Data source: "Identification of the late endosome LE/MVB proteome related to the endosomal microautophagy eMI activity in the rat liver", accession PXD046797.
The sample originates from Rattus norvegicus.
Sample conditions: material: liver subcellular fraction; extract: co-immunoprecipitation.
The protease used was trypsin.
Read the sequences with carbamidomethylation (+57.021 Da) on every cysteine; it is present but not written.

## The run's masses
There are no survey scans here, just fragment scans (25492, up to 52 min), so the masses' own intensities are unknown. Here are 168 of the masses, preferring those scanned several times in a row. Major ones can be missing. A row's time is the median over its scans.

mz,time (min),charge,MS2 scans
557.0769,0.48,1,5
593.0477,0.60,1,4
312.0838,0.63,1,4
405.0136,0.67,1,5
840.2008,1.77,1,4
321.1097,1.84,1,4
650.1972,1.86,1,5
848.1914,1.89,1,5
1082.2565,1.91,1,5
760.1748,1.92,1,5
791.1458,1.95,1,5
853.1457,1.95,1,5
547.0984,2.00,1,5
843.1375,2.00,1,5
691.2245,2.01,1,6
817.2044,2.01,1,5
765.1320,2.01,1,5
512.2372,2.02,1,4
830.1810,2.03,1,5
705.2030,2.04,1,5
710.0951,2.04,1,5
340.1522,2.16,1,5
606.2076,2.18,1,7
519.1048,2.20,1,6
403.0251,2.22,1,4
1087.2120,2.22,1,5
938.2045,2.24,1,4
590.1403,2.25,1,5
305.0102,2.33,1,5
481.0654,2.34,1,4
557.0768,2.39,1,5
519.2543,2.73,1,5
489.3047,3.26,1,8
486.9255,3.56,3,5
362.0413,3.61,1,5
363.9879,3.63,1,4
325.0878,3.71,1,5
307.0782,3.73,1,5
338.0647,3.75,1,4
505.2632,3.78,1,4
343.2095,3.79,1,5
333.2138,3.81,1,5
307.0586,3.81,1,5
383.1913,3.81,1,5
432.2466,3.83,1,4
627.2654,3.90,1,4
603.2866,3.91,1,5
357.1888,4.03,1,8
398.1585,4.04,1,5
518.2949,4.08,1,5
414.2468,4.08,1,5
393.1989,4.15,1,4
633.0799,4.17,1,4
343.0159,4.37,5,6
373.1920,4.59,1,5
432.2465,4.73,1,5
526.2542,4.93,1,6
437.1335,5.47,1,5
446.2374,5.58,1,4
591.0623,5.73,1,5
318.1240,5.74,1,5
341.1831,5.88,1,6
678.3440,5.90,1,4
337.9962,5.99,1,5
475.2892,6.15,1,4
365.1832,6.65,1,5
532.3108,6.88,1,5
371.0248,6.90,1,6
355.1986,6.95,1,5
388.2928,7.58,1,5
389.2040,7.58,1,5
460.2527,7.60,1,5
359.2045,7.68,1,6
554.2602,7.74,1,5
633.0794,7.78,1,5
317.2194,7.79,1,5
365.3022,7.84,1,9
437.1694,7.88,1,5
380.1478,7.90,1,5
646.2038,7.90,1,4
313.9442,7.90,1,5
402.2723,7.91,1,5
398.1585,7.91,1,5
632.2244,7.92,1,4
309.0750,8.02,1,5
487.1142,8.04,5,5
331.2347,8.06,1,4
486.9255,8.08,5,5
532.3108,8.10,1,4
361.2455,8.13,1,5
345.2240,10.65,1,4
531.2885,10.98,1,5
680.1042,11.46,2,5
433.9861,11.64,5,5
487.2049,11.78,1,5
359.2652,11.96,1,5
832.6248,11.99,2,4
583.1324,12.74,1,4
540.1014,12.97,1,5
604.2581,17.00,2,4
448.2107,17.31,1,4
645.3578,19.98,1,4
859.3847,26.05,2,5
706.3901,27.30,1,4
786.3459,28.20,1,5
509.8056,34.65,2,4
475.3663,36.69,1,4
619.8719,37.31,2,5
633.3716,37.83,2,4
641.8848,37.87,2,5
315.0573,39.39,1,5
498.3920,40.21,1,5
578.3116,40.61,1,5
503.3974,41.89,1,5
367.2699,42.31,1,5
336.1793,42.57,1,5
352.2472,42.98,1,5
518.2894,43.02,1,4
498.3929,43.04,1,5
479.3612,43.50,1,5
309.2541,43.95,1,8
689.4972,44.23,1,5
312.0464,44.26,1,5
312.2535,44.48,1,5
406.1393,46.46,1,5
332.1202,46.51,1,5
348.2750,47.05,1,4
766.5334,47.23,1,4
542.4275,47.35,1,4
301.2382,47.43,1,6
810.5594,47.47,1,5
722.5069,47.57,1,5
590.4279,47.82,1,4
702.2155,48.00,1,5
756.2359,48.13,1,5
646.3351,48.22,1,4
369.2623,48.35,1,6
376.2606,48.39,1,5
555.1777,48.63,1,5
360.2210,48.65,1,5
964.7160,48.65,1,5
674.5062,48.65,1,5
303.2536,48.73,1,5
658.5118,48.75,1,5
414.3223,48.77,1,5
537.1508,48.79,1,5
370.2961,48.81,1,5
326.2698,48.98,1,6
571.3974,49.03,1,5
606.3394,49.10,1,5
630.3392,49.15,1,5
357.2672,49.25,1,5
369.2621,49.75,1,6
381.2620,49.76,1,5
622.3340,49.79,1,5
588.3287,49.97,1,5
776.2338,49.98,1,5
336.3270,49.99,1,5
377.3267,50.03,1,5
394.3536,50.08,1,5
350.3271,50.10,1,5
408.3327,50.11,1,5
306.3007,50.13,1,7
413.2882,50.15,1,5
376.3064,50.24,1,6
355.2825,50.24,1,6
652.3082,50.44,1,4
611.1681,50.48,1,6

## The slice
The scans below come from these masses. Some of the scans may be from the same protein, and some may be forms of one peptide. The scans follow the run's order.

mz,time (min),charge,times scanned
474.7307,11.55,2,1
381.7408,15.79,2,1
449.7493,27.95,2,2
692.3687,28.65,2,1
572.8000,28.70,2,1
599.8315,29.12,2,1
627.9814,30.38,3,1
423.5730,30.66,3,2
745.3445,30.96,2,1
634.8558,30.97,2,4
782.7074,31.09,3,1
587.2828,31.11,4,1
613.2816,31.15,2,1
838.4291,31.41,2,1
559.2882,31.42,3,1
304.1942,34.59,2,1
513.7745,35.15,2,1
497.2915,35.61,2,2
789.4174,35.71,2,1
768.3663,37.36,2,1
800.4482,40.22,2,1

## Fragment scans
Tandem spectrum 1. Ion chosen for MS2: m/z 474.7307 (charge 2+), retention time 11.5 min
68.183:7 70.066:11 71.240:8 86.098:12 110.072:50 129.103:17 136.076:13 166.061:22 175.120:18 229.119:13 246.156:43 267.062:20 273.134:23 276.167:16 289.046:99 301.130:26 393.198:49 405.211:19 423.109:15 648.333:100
Possible peptides: {"YHKDETR": 0.98}
Protein: S-methylmethionine--homocysteine S-methyltransferase BHMT2 (Bhmt2, Q68FT5)
Assignments:
| m/z | ion |
|---|---|
| 648.333 | y_5 |
| 110.072 | Imm-H |
| 393.198 | y_6²⁺ |
| 301.130 | b_2 |
| 273.134 | a_2 |
| 405.211 | y_3 |
| 175.120 | y_1 |
| 276.167 | y_2 |
| 136.076 | Imm-Y |

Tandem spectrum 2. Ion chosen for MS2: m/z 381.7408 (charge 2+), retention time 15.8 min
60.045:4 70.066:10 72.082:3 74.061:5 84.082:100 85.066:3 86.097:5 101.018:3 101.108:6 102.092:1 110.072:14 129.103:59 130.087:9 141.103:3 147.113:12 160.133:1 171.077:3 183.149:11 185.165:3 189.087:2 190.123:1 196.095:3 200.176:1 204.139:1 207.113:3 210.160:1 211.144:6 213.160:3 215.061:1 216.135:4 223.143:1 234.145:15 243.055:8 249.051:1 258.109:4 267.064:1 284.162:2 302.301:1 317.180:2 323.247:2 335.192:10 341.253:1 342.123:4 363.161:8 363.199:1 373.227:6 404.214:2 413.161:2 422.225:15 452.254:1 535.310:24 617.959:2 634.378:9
Possible peptides: {"KVISTSK": 0.99}
Protein: 2-iminobutanoate/2-iminopropanoate deaminase (Rida, P52759)
Assignments:
| m/z | ion |
|---|---|
| 84.082 | Imm-K-NH3 |
| 129.103 | y_1-H2O |
| 535.310 | y_5 |
| 234.145 | y_2 |
| 422.225 | y_4 |
| 147.113 | y_1 |
| 335.192 | y_3 |
| 634.378 | y_6 |
| 130.087 | y_1-NH3 |
| 101.108 | a_1 |
| 211.144 | b_2-NH3 |
| 373.227 | prec-NH3²⁺ |
| 86.097 | Imm-L/I |
| 74.061 | Imm-T |
| 216.135 | y_2-H2O |
| 60.045 | Imm-S |
| 72.082 | Imm-V |
| 317.180 | y_3-H2O |
| 323.247 | b_3-H2O |
| 404.214 | y_4-H2O |
| 210.160 | b_2-H2O |
| 341.253 | b_3 |
| 200.176 | a_2 |

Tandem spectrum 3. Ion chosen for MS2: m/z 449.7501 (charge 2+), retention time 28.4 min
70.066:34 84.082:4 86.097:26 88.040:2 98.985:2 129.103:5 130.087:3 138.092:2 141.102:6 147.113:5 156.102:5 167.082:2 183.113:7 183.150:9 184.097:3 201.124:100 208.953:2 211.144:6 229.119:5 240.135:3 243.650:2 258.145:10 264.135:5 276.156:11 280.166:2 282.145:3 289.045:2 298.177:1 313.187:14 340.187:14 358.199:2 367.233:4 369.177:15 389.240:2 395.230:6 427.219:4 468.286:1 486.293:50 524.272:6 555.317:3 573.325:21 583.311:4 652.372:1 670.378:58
Possible peptides: {"DLPSPIEK": 0.99}
Protein: Ig gamma-2C chain C region (P20762)
Assignments:
| m/z | ion |
|---|---|
| 201.124 | a_2 |
| 670.378 | y_6 |
| 486.293 | y_4 |
| 70.066 | Imm-P |
| 86.097 | Imm-L/I |
| 573.325 | y_5 |
| 340.187 | int PIE |
| 276.156 | y_2 |
| 258.145 | y_2-H2O |
| 183.150 | int LP-CO |
| 211.144 | int LP |
| 524.272 | int PSPIE |
| 395.230 | int LPSP |
| 147.113 | y_1 |
| 229.119 | b_2 |
| 129.103 | y_1-H2O |
| 264.135 | int PSP-H2O |
| 427.219 | int SPIE |
| 84.082 | Imm-K-NH3 |
| 555.317 | y_5-H2O |
| 282.145 | int PSP |
| 130.087 | y_1-NH3 |
| 389.240 | y_3 |
| 243.650 | y_4²⁺ |
| 88.040 | a_1 |
| 652.372 | y_6-H2O |
| 298.177 | a_3 |
| 468.286 | y_4-H2O |

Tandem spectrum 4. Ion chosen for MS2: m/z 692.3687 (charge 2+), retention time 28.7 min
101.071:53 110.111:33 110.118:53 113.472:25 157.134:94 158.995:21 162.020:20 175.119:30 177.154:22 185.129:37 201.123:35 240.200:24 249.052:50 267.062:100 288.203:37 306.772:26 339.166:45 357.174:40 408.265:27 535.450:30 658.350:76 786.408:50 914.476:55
Possible peptides: {"EVQLQQSGPELR": 0.99}
Protein: RCG21064 (rCG_21064, A6KDH6)
Assignments:
| m/z | ion |
|---|---|
| 658.350 | y_6 |
| 914.476 | y_8 |
| 101.071 | Imm-Q |
| 786.408 | y_7 |
| 339.166 | b_3-H2O |
| 357.174 | b_3 |
| 288.203 | y_2 |
| 201.123 | a_2 |
| 175.119 | y_1 |

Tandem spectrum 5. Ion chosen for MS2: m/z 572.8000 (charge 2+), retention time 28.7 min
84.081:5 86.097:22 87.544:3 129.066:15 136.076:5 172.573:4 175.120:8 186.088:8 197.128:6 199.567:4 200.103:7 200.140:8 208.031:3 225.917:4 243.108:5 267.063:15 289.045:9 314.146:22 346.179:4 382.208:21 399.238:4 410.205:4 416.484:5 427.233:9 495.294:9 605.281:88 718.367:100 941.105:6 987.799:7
Possible peptides: {"AGANIIGVNCR": 0.99}
Protein: S-methylmethionine--homocysteine S-methyltransferase BHMT2 (Bhmt2, Q68FT5)
Assignments:
| m/z | ion |
|---|---|
| 718.367 | y_6 |
| 605.281 | y_5 |
| 86.097 | Imm-L/I |
| 314.146 | b_4 |
| 129.066 | b_2 |
| 427.233 | b_5 |
| 186.088 | int AN |
| 175.120 | y_1 |
| 200.103 | b_3 |
| 243.108 | int GAN |
| 410.205 | b_5-NH3 |
| 399.238 | a_5 |

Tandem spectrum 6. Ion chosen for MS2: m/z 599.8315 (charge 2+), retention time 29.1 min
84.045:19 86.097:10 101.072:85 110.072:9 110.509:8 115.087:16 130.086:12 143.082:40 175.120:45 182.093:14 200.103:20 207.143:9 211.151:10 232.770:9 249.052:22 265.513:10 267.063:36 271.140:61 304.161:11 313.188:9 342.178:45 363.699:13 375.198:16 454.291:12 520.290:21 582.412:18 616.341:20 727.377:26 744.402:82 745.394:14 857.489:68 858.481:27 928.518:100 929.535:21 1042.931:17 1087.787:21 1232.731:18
Possible peptides: {"AAQAIQQLAER": 0.99}
Protein: Glycerate kinase (Glyctk, Q0VGK3)
Assignments:
| m/z | ion |
|---|---|
| 928.518 | y_8 |
| 101.072 | Imm-Q |
| 744.402 | y_6 |
| 857.489 | y_7 |
| 271.140 | b_3 |
| 175.120 | y_1 |
| 342.178 | b_4 |
| 143.082 | b_2 |
| 727.377 | y_6-NH3 |
| 200.103 | int AQ |
| 616.341 | y_5 |
| 84.045 | Imm-E-H2O |
| 115.087 | a_2 |
| 375.198 | y_3 |
| 363.699 | y_6-H2O²⁺ |
| 304.161 | y_2 |
| 86.097 | Imm-L/I |
| 313.188 | int QAI |

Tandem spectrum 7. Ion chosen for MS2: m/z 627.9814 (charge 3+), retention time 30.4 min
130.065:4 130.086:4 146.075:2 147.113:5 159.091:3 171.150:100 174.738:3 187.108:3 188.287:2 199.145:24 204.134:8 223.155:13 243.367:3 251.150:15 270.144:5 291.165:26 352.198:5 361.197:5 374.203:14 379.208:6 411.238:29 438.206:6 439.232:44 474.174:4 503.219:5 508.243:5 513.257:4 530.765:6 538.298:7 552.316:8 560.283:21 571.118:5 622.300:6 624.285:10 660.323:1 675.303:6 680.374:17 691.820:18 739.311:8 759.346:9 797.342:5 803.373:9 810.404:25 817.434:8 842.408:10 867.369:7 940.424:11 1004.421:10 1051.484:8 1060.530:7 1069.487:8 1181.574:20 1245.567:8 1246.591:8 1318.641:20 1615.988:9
Possible peptides: {"VVSTLHIQHQDWM[Oxidation]SGK": 0.98}
Protein: Ig gamma-2C chain C region (P20762)
Assignments:
| m/z | ion |
|---|---|
| 171.150 | a_2 |
| 439.232 | int STLH |
| 291.165 | y_3 |
| 810.404 | y_14-CH4SO²⁺ |
| 199.145 | b_2 |
| 560.283 | y_5-CH4SO |
| 1181.574 | y_10-CH4SO |
| 691.820 | y_11²⁺ |
| 374.203 | y_4-CH4SO |
| 940.424 | y_8-CH4SO |
| 624.285 | y_5 |
| 842.408 | y_14²⁺ |
| 1004.421 | y_8 |
| 803.373 | y_7-CH4SO |
| 1245.567 | y_10 |
| 204.134 | y_2 |
| 739.311 | y_6 |
| 867.369 | y_7 |
| 379.208 | int HIQ |
| 438.206 | y_4 |
| 622.300 | prec-NH3³⁺ |
| 352.198 | int TLH |
| 147.113 | y_1 |
| 130.086 | y_1-NH3 |
| 187.108 | y_2-NH3 |
| 159.091 | Imm-W |

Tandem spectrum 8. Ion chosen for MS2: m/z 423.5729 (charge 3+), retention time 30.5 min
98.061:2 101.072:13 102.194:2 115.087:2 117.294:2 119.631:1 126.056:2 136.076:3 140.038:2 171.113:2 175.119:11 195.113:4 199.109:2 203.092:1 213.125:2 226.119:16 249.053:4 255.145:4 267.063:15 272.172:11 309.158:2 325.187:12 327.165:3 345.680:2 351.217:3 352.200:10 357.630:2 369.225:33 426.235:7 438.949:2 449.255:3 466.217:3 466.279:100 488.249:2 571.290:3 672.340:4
Possible peptides: {"TPQVYTIPPPR": 0.99}
Protein: Ig gamma-2C chain C region (P20762)
Assignments:
| m/z | ion |
|---|---|
| 466.279 | y_4 |
| 369.225 | y_3 |
| 226.119 | int PQ |
| 101.072 | Imm-Q |
| 325.187 | int PQV |
| 175.119 | y_1 |
| 272.172 | y_2 |
| 352.200 | y_3-NH3 |
| 426.235 | b_4 |
| 672.340 | b_6-H2O |
| 255.145 | y_2-NH3 |
| 195.113 | int PP |
| 571.290 | b_5-H2O |
| 327.165 | b_3 |
| 136.076 | Imm-Y |
| 351.217 | y_3-H2O |
| 449.255 | y_4-NH3 |
| 488.249 | int PQVY |
| 171.113 | a_2 |
| 309.158 | b_3-H2O |
| 199.109 | b_2 |

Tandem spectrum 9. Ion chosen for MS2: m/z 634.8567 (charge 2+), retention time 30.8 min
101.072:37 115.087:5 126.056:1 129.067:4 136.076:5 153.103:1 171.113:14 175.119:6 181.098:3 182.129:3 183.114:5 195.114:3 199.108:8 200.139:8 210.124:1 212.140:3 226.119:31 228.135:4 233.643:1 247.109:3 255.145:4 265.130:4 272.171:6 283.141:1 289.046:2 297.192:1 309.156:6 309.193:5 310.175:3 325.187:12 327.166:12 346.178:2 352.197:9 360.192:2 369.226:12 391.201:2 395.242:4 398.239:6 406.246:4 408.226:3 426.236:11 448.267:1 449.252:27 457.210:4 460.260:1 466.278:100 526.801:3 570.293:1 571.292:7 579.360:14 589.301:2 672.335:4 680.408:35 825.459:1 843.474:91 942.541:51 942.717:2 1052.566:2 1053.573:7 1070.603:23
Same neutral mass as scan 8, at another charge and at about the same time. The peaks in common include that scan's b_2, b_3, b_4, y_1, y_2, y_3 and y_4.
Possible peptides: {"TPQVYTIPPPR": 0.99}
Protein: Ig gamma-2C chain C region (P20762)
Assignments:
| m/z | ion |
|---|---|
| 466.278 | y_4 |
| 843.474 | y_7 |
| 942.541 | y_8 |
| 101.072 | Imm-Q |
| 680.408 | y_6 |
| 226.119 | int PQ |
| 449.252 | y_4-NH3 |
| 1070.603 | y_9 |
| 171.113 | a_2 |
| 579.360 | y_5 |
| 327.166 | b_3 |
| 325.187 | int PQV |
| 369.226 | y_3 |
| 426.236 | b_4 |
| 352.197 | y_3-NH3 |
| 199.108 | b_2 |
| 200.139 | int QV-CO |
| 1053.573 | y_9-NH3 |
| 571.292 | b_5-H2O |
| 309.156 | b_3-H2O |
| 272.171 | y_2 |
| 398.239 | a_4 |
| 175.119 | y_1 |
| 136.076 | Imm-Y |
| 228.135 | int QV |
| 672.335 | b_6-H2O |
| 255.145 | y_2-NH3 |
| 526.801 | y_9-H2O²⁺ |
| 195.114 | int PP |
| 408.226 | b_4-H2O |
| 181.098 | b_2-H2O |
| 589.301 | b_5 |
| 391.201 | int QVY |
| 825.459 | y_7-H2O |
| 448.267 | y_4-H2O |

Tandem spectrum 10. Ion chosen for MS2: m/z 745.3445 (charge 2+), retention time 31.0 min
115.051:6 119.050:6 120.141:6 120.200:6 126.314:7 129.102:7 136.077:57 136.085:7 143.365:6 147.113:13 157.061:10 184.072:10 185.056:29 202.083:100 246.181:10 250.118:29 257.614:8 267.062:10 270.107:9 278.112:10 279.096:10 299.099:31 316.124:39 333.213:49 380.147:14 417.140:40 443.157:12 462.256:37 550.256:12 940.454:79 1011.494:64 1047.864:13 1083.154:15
Possible peptides: {"SNNYATDYVESVK": 0.99}
Protein: Ig-like domain-containing protein (A0ABK0LW85)
Assignments:
| m/z | ion |
|---|---|
| 202.083 | b_2 |
| 940.454 | y_8 |
| 1011.494 | y_9 |
| 136.077 | Imm-Y |
| 333.213 | y_3 |
| 316.124 | b_3 |
| 462.256 | y_4 |
| 299.099 | b_3-NH3 |
| 250.118 | int NY-CO |
| 185.056 | b_2-NH3 |
| 380.147 | int TDY |
| 147.113 | y_1 |
| 184.072 | b_2-H2O |
| 246.181 | y_2 |
| 279.096 | int DY |
| 278.112 | int NY |
| 129.102 | y_1-H2O |

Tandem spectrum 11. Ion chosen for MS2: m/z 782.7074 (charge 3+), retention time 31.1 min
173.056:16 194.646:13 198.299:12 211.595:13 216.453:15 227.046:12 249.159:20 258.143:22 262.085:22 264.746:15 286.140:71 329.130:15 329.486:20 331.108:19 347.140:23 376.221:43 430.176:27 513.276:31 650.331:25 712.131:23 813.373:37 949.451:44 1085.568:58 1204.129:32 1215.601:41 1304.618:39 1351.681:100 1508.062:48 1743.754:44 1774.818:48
Possible peptides: {"GDIYTCSVVHEALHNHHTQK": 0.90}
Protein: Ig gamma-2C chain C region (P20762)
Assignments:
| m/z | ion |
|---|---|
| 1351.681 | y_11 |
| 286.140 | b_3 |
| 1085.568 | y_9 |
| 949.451 | y_16²⁺ |
| 376.221 | y_3 |
| 513.276 | y_4 |
| 650.331 | y_5 |
| 347.140 | int CSV |
| 258.143 | a_3 |
| 262.085 | int TC |
| 173.056 | b_2 |
| 329.130 | int CSV-H2O |

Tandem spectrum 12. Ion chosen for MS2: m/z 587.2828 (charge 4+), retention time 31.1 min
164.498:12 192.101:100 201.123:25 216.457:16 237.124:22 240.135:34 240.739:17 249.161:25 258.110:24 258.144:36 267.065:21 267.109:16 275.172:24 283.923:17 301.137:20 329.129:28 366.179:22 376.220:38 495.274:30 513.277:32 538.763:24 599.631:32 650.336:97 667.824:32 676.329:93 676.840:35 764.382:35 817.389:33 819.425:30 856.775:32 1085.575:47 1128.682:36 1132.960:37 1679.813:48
Same neutral mass as scan 11, at another charge and at about the same time. Recurring here: that scan's y_3, y_4, y_5 and y_9.
Possible peptides: {"GDIYTCSVVHEALHNHHTQK": 0.90}
Protein: Ig gamma-2C chain C region (P20762)
Assignments:
| m/z | ion |
|---|---|
| 650.336 | y_5 |
| 676.329 | y_11²⁺ |
| 1085.575 | y_9 |
| 376.220 | y_3 |
| 258.144 | a_3 |
| 764.382 | y_6 |
| 667.824 | y_11-NH3²⁺ |
| 513.277 | y_4 |
| 599.631 | y_15³⁺ |
| 495.274 | y_4-H2O |
| 275.172 | y_2 |
| 366.179 | int VHE |
| 267.109 | int HE |

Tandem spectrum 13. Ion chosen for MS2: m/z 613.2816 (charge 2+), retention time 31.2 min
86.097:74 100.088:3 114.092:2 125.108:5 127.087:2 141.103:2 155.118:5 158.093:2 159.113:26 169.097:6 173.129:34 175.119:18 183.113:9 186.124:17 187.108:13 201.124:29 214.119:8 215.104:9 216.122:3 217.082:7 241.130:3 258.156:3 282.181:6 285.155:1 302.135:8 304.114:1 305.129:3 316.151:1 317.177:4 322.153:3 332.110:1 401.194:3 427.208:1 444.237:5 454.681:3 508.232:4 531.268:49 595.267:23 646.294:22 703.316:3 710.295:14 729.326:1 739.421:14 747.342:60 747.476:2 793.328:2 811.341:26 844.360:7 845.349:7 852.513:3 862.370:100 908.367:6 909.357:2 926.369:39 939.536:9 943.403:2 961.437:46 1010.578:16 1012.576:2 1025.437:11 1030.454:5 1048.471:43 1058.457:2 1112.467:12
Possible peptides: {"LSVDTDSWM[Oxidation]R": 0.99}
Protein: Ig gamma-2C chain C region (P20762)
Assignments:
| m/z | ion |
|---|---|
| 862.370 | y_7-CH4SO |
| 86.097 | Imm-L/I |
| 747.342 | y_6-CH4SO |
| 531.268 | y_4-CH4SO |
| 961.437 | y_8-CH4SO |
| 1048.471 | y_9-CH4SO |
| 926.369 | y_7 |
| 173.129 | a_2 |
| 201.124 | b_2 |
| 811.341 | y_6 |
| 595.267 | y_4 |
| 646.294 | y_5-CH4SO |
| 175.119 | y_1 |
| 710.295 | y_5 |
| 1112.467 | y_9 |
| 1025.437 | y_8 |
| 183.113 | b_2-H2O |
| 302.135 | int SVD |
| 282.181 | b_3-H2O |
| 444.237 | y_3-CH4SO |
| 508.232 | y_3 |
| 454.681 | y_7-H2O²⁺ |
| 305.129 | y_2-NH3 |
| 322.153 | y_2 |
| 258.156 | y_2-CH4SO |
| 158.093 | y_1-NH3 |
| 793.328 | y_6-H2O |
| 332.110 | int DTD |
| 316.151 | int VDT |
| 304.114 | int TDS |

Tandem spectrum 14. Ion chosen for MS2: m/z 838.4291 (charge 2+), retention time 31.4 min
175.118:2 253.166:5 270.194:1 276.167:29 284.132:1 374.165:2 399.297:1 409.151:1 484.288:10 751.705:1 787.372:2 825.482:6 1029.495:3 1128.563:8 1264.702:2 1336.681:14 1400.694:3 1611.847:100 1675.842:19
Possible peptides: {"IRVDVLENQAM[Oxidation]DTR": 0.90}
Protein: Glutathione S-transferase Mu 2 (Gstm2, P08010)
Assignments:
| m/z | ion |
|---|---|
| 276.167 | y_2 |
| 1675.842 | prec |
| 1336.681 | b_12-CH4SO |
| 484.288 | b_4 |
| 1128.563 | y_10-CH4SO |
| 825.482 | b_7 |
| 253.166 | b_2-NH3 |
| 1400.694 | b_12 |
| 1029.495 | y_9-CH4SO |
| 787.372 | y_7-CH4SO |
| 175.118 | y_1 |
| 374.165 | y_3-NH3 |
| 270.194 | b_2 |

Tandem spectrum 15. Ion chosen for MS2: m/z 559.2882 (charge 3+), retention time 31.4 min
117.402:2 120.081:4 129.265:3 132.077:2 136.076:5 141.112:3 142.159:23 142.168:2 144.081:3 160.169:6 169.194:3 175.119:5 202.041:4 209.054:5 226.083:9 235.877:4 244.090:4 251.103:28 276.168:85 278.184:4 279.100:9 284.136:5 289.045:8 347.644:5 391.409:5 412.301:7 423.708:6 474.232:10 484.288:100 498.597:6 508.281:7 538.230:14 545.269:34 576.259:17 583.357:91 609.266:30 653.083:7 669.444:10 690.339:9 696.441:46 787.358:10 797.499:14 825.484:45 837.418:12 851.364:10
Same neutral mass as scan 14, in a different charge state and at about the same time. The peaks in common include scan 14's b_4, b_7, y_1 and y_2.
Possible peptides: {"IRVDVLENQAM[Oxidation]DTR": 0.99}
Protein: Glutathione S-transferase Mu 2 (Gstm2, P08010)
Assignments:
| m/z | ion |
|---|---|
| 484.288 | b_4 |
| 583.357 | b_5 |
| 276.168 | y_2 |
| 696.441 | b_6 |
| 825.484 | b_7 |
| 545.269 | y_5-CH4SO |
| 609.266 | y_5 |
| 538.230 | y_4 |
| 474.232 | y_4-CH4SO |
| 851.364 | y_7 |
| 175.119 | y_1 |

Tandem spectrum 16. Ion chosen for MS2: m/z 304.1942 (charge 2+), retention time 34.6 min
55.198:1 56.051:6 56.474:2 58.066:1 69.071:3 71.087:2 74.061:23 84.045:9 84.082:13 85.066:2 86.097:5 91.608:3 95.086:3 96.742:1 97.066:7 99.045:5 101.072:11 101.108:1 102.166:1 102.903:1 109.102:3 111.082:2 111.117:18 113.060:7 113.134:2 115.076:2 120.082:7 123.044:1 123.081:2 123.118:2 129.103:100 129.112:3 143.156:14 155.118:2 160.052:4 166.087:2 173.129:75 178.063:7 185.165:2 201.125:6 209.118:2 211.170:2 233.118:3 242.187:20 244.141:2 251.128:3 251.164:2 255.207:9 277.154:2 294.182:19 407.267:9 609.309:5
Possible peptides: unassigned

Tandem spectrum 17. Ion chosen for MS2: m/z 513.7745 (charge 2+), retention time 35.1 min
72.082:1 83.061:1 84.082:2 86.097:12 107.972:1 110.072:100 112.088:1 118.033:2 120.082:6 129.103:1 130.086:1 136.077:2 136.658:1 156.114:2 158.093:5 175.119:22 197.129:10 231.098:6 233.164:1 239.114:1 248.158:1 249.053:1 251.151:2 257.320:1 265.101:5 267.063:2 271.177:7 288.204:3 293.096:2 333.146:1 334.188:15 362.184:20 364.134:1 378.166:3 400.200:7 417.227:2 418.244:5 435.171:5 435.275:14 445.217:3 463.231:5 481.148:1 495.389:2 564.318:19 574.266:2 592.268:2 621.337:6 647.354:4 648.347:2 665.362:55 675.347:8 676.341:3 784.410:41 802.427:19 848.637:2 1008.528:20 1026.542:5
Possible peptides: {"[Gln->pyro-Glu]-QLHTEFLR": 0.99}
Protein: S-methylmethionine--homocysteine S-methyltransferase BHMT2 (Bhmt2, Q68FT5)
Assignments:
| m/z | ion |
|---|---|
| 110.072 | Imm-H |
| 665.362 | y_5 |
| 784.410 | y_6-H2O |
| 175.119 | y_1 |
| 362.184 | b_3 |
| 564.318 | y_4 |
| 802.427 | y_6 |
| 334.188 | a_3 |
| 435.275 | y_3 |
| 86.097 | Imm-L/I |
| 197.129 | a_2 |
| 271.177 | y_2-NH3 |
| 120.082 | Imm-F |
| 231.098 | int TE |
| 463.231 | b_4 |
| 418.244 | y_3-NH3 |
| 158.093 | y_1-NH3 |
| 1026.542 | prec |
| 647.354 | y_5-H2O |
| 445.217 | b_4-H2O |
| 288.204 | y_2 |
| 378.166 | int TEF |
| 574.266 | b_5-H2O |
| 592.268 | b_5 |
| 251.151 | int LH |
| 239.114 | int HT |
| 112.088 | Imm-R-NH3 |

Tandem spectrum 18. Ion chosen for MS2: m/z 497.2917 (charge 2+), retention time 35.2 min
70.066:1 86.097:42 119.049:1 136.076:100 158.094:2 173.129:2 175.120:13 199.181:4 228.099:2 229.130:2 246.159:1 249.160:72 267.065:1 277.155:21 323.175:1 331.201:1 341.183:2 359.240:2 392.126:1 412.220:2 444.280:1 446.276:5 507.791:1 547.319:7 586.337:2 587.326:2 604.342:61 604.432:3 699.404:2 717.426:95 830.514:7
Possible peptides: {"YLLGTSLAR": 0.90}
Assignments:
| m/z | ion |
|---|---|
| 136.076 | Imm-Y |
| 717.426 | y_7 |
| 249.160 | a_2 |
| 604.342 | y_6 |
| 86.097 | Imm-L/I |
| 277.155 | b_2 |
| 175.120 | y_1 |
| 830.514 | y_8 |
| 547.319 | y_5 |
| 446.276 | y_4 |
| 586.337 | y_6-H2O |
| 359.240 | y_3 |
| 229.130 | y_2-NH3 |
| 158.094 | y_1-NH3 |
| 246.159 | y_2 |

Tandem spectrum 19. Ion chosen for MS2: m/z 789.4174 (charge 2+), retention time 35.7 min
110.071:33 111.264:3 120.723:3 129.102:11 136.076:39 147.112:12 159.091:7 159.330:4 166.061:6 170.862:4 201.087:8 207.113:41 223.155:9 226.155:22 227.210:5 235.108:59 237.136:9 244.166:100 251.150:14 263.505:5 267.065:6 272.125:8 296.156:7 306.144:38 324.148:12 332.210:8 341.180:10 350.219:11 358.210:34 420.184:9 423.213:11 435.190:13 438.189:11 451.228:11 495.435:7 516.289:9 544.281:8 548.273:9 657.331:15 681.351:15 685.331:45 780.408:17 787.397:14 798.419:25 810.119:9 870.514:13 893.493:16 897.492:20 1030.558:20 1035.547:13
Possible peptides: {"YAAELHLVHWNPK": 0.99}
Protein: Carbonic anhydrase 3 (Ca3, P14141)
Assignments:
| m/z | ion |
|---|---|
| 244.166 | y_2 |
| 235.108 | b_2 |
| 685.331 | b_6 |
| 207.113 | a_2 |
| 136.076 | Imm-Y |
| 306.144 | b_3 |
| 358.210 | y_3 |
| 110.071 | Imm-H |
| 798.419 | b_7 |
| 226.155 | y_2-H2O |
| 1030.558 | y_8 |
| 897.492 | b_8 |
| 780.408 | y_6 |
| 893.493 | y_7 |
| 681.351 | y_5 |
| 251.150 | int LH |
| 435.190 | b_4 |
| 147.112 | y_1 |
| 324.148 | int HW |
| 350.219 | int HLV |
| 451.228 | int AELH |
| 438.189 | int HWN |
| 129.102 | y_1-H2O |
| 423.213 | int VHW |
| 341.180 | y_3-NH3 |
| 548.273 | b_5 |
| 237.136 | int VH |
| 223.155 | int LH-CO |
| 201.087 | int AE |
| 544.281 | y_4 |
| 272.125 | int AAE |
| 159.091 | Imm-W |

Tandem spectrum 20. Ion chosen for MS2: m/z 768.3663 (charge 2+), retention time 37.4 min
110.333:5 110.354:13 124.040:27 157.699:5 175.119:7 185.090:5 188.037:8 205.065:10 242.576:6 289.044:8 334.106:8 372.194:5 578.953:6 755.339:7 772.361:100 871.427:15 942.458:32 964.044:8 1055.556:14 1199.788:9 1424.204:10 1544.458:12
Possible peptides: {"GM[Oxidation]EFLAVPSSYYR": 0.99}
Protein: 4-hydroxyphenylpyruvate dioxygenase (Hpd, P32755)
Assignments:
| m/z | ion |
|---|---|
| 772.361 | y_6 |
| 942.458 | y_8 |
| 871.427 | y_7 |
| 1055.556 | y_9 |
| 205.065 | b_2 |
| 334.106 | b_3 |
| 175.119 | y_1 |
| 755.339 | y_6-NH3 |
| 185.090 | int PS |

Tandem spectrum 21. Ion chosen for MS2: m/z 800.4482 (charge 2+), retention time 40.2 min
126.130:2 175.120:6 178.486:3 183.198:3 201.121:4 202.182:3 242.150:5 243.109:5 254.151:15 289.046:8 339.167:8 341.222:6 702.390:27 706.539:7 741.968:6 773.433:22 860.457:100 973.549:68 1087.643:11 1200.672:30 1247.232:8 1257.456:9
Possible peptides: {"ASLQNLLSASQAQLR": 0.90}
Protein: Fumarylacetoacetase (Fah, P25093)
Assignments:
| m/z | ion |
|---|---|
| 860.457 | y_8 |
| 973.549 | y_9 |
| 1200.672 | y_11 |
| 702.390 | y_6 |
| 773.433 | y_7 |
| 254.151 | b_3-H2O |
| 175.120 | y_1 |
| 341.222 | int NLL |
| 243.109 | int QN |
| 242.150 | int LQ |

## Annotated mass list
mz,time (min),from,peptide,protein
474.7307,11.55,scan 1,YHKDETR,Bhmt2
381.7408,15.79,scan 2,KVISTSK,Rida
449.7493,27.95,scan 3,DLPSPIEK,Ig gamma-2C chain C region (P20762)
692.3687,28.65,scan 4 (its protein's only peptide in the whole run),EVQLQQSGPELR,RCG21064 (A6KDH6) (rests on one peptide)
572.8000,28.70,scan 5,AGANIIGVNCR,Bhmt2
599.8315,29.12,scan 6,AAQAIQQLAER,Glyctk
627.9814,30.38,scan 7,VVSTLHIQHQDWM[Oxidation]SGK,Ig gamma-2C chain C region (P20762)
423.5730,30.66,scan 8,TPQVYTIPPPR,Ig gamma-2C chain C region (P20762)
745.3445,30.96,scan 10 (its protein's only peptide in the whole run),SNNYATDYVESVK,Ig-like domain-containing protein (A0ABK0LW85) (rests on one peptide)
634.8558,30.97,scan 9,TPQVYTIPPPR,Ig gamma-2C chain C region (P20762)
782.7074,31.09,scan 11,GDIYTCSVVHEALHNHHTQK,Ig gamma-2C chain C region (P20762)
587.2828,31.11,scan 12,GDIYTCSVVHEALHNHHTQK,Ig gamma-2C chain C region (P20762)
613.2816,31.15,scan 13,LSVDTDSWM[Oxidation]R,Ig gamma-2C chain C region (P20762)
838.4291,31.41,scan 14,IRVDVLENQAM[Oxidation]DTR,Gstm2
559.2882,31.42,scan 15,IRVDVLENQAM[Oxidation]DTR,Gstm2
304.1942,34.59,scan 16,unassigned,-
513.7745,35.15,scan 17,[Gln->pyro-Glu]-QLHTEFLR,Bhmt2
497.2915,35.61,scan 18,YLLGTSLAR,-
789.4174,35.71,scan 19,YAAELHLVHWNPK,Ca3
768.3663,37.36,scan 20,GM[Oxidation]EFLAVPSSYYR,Hpd
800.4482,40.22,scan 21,ASLQNLLSASQAQLR,Fah

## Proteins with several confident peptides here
- Scans 1, 5 and 17: 3 peptides of S-methylmethionine--homocysteine S-methyltransferase BHMT2 (Bhmt2, Q68FT5). These scans cover residues 58-65, 121-127 and 199-209 of its 363 residues.
- Scans 3, 7, 8, 9, 11, 12 and 13: 5 peptides of Ig gamma-2C chain C region (P20762). These scans cover residues 184-199, 209-216, 227-237 and 292-321 of its 329 residues.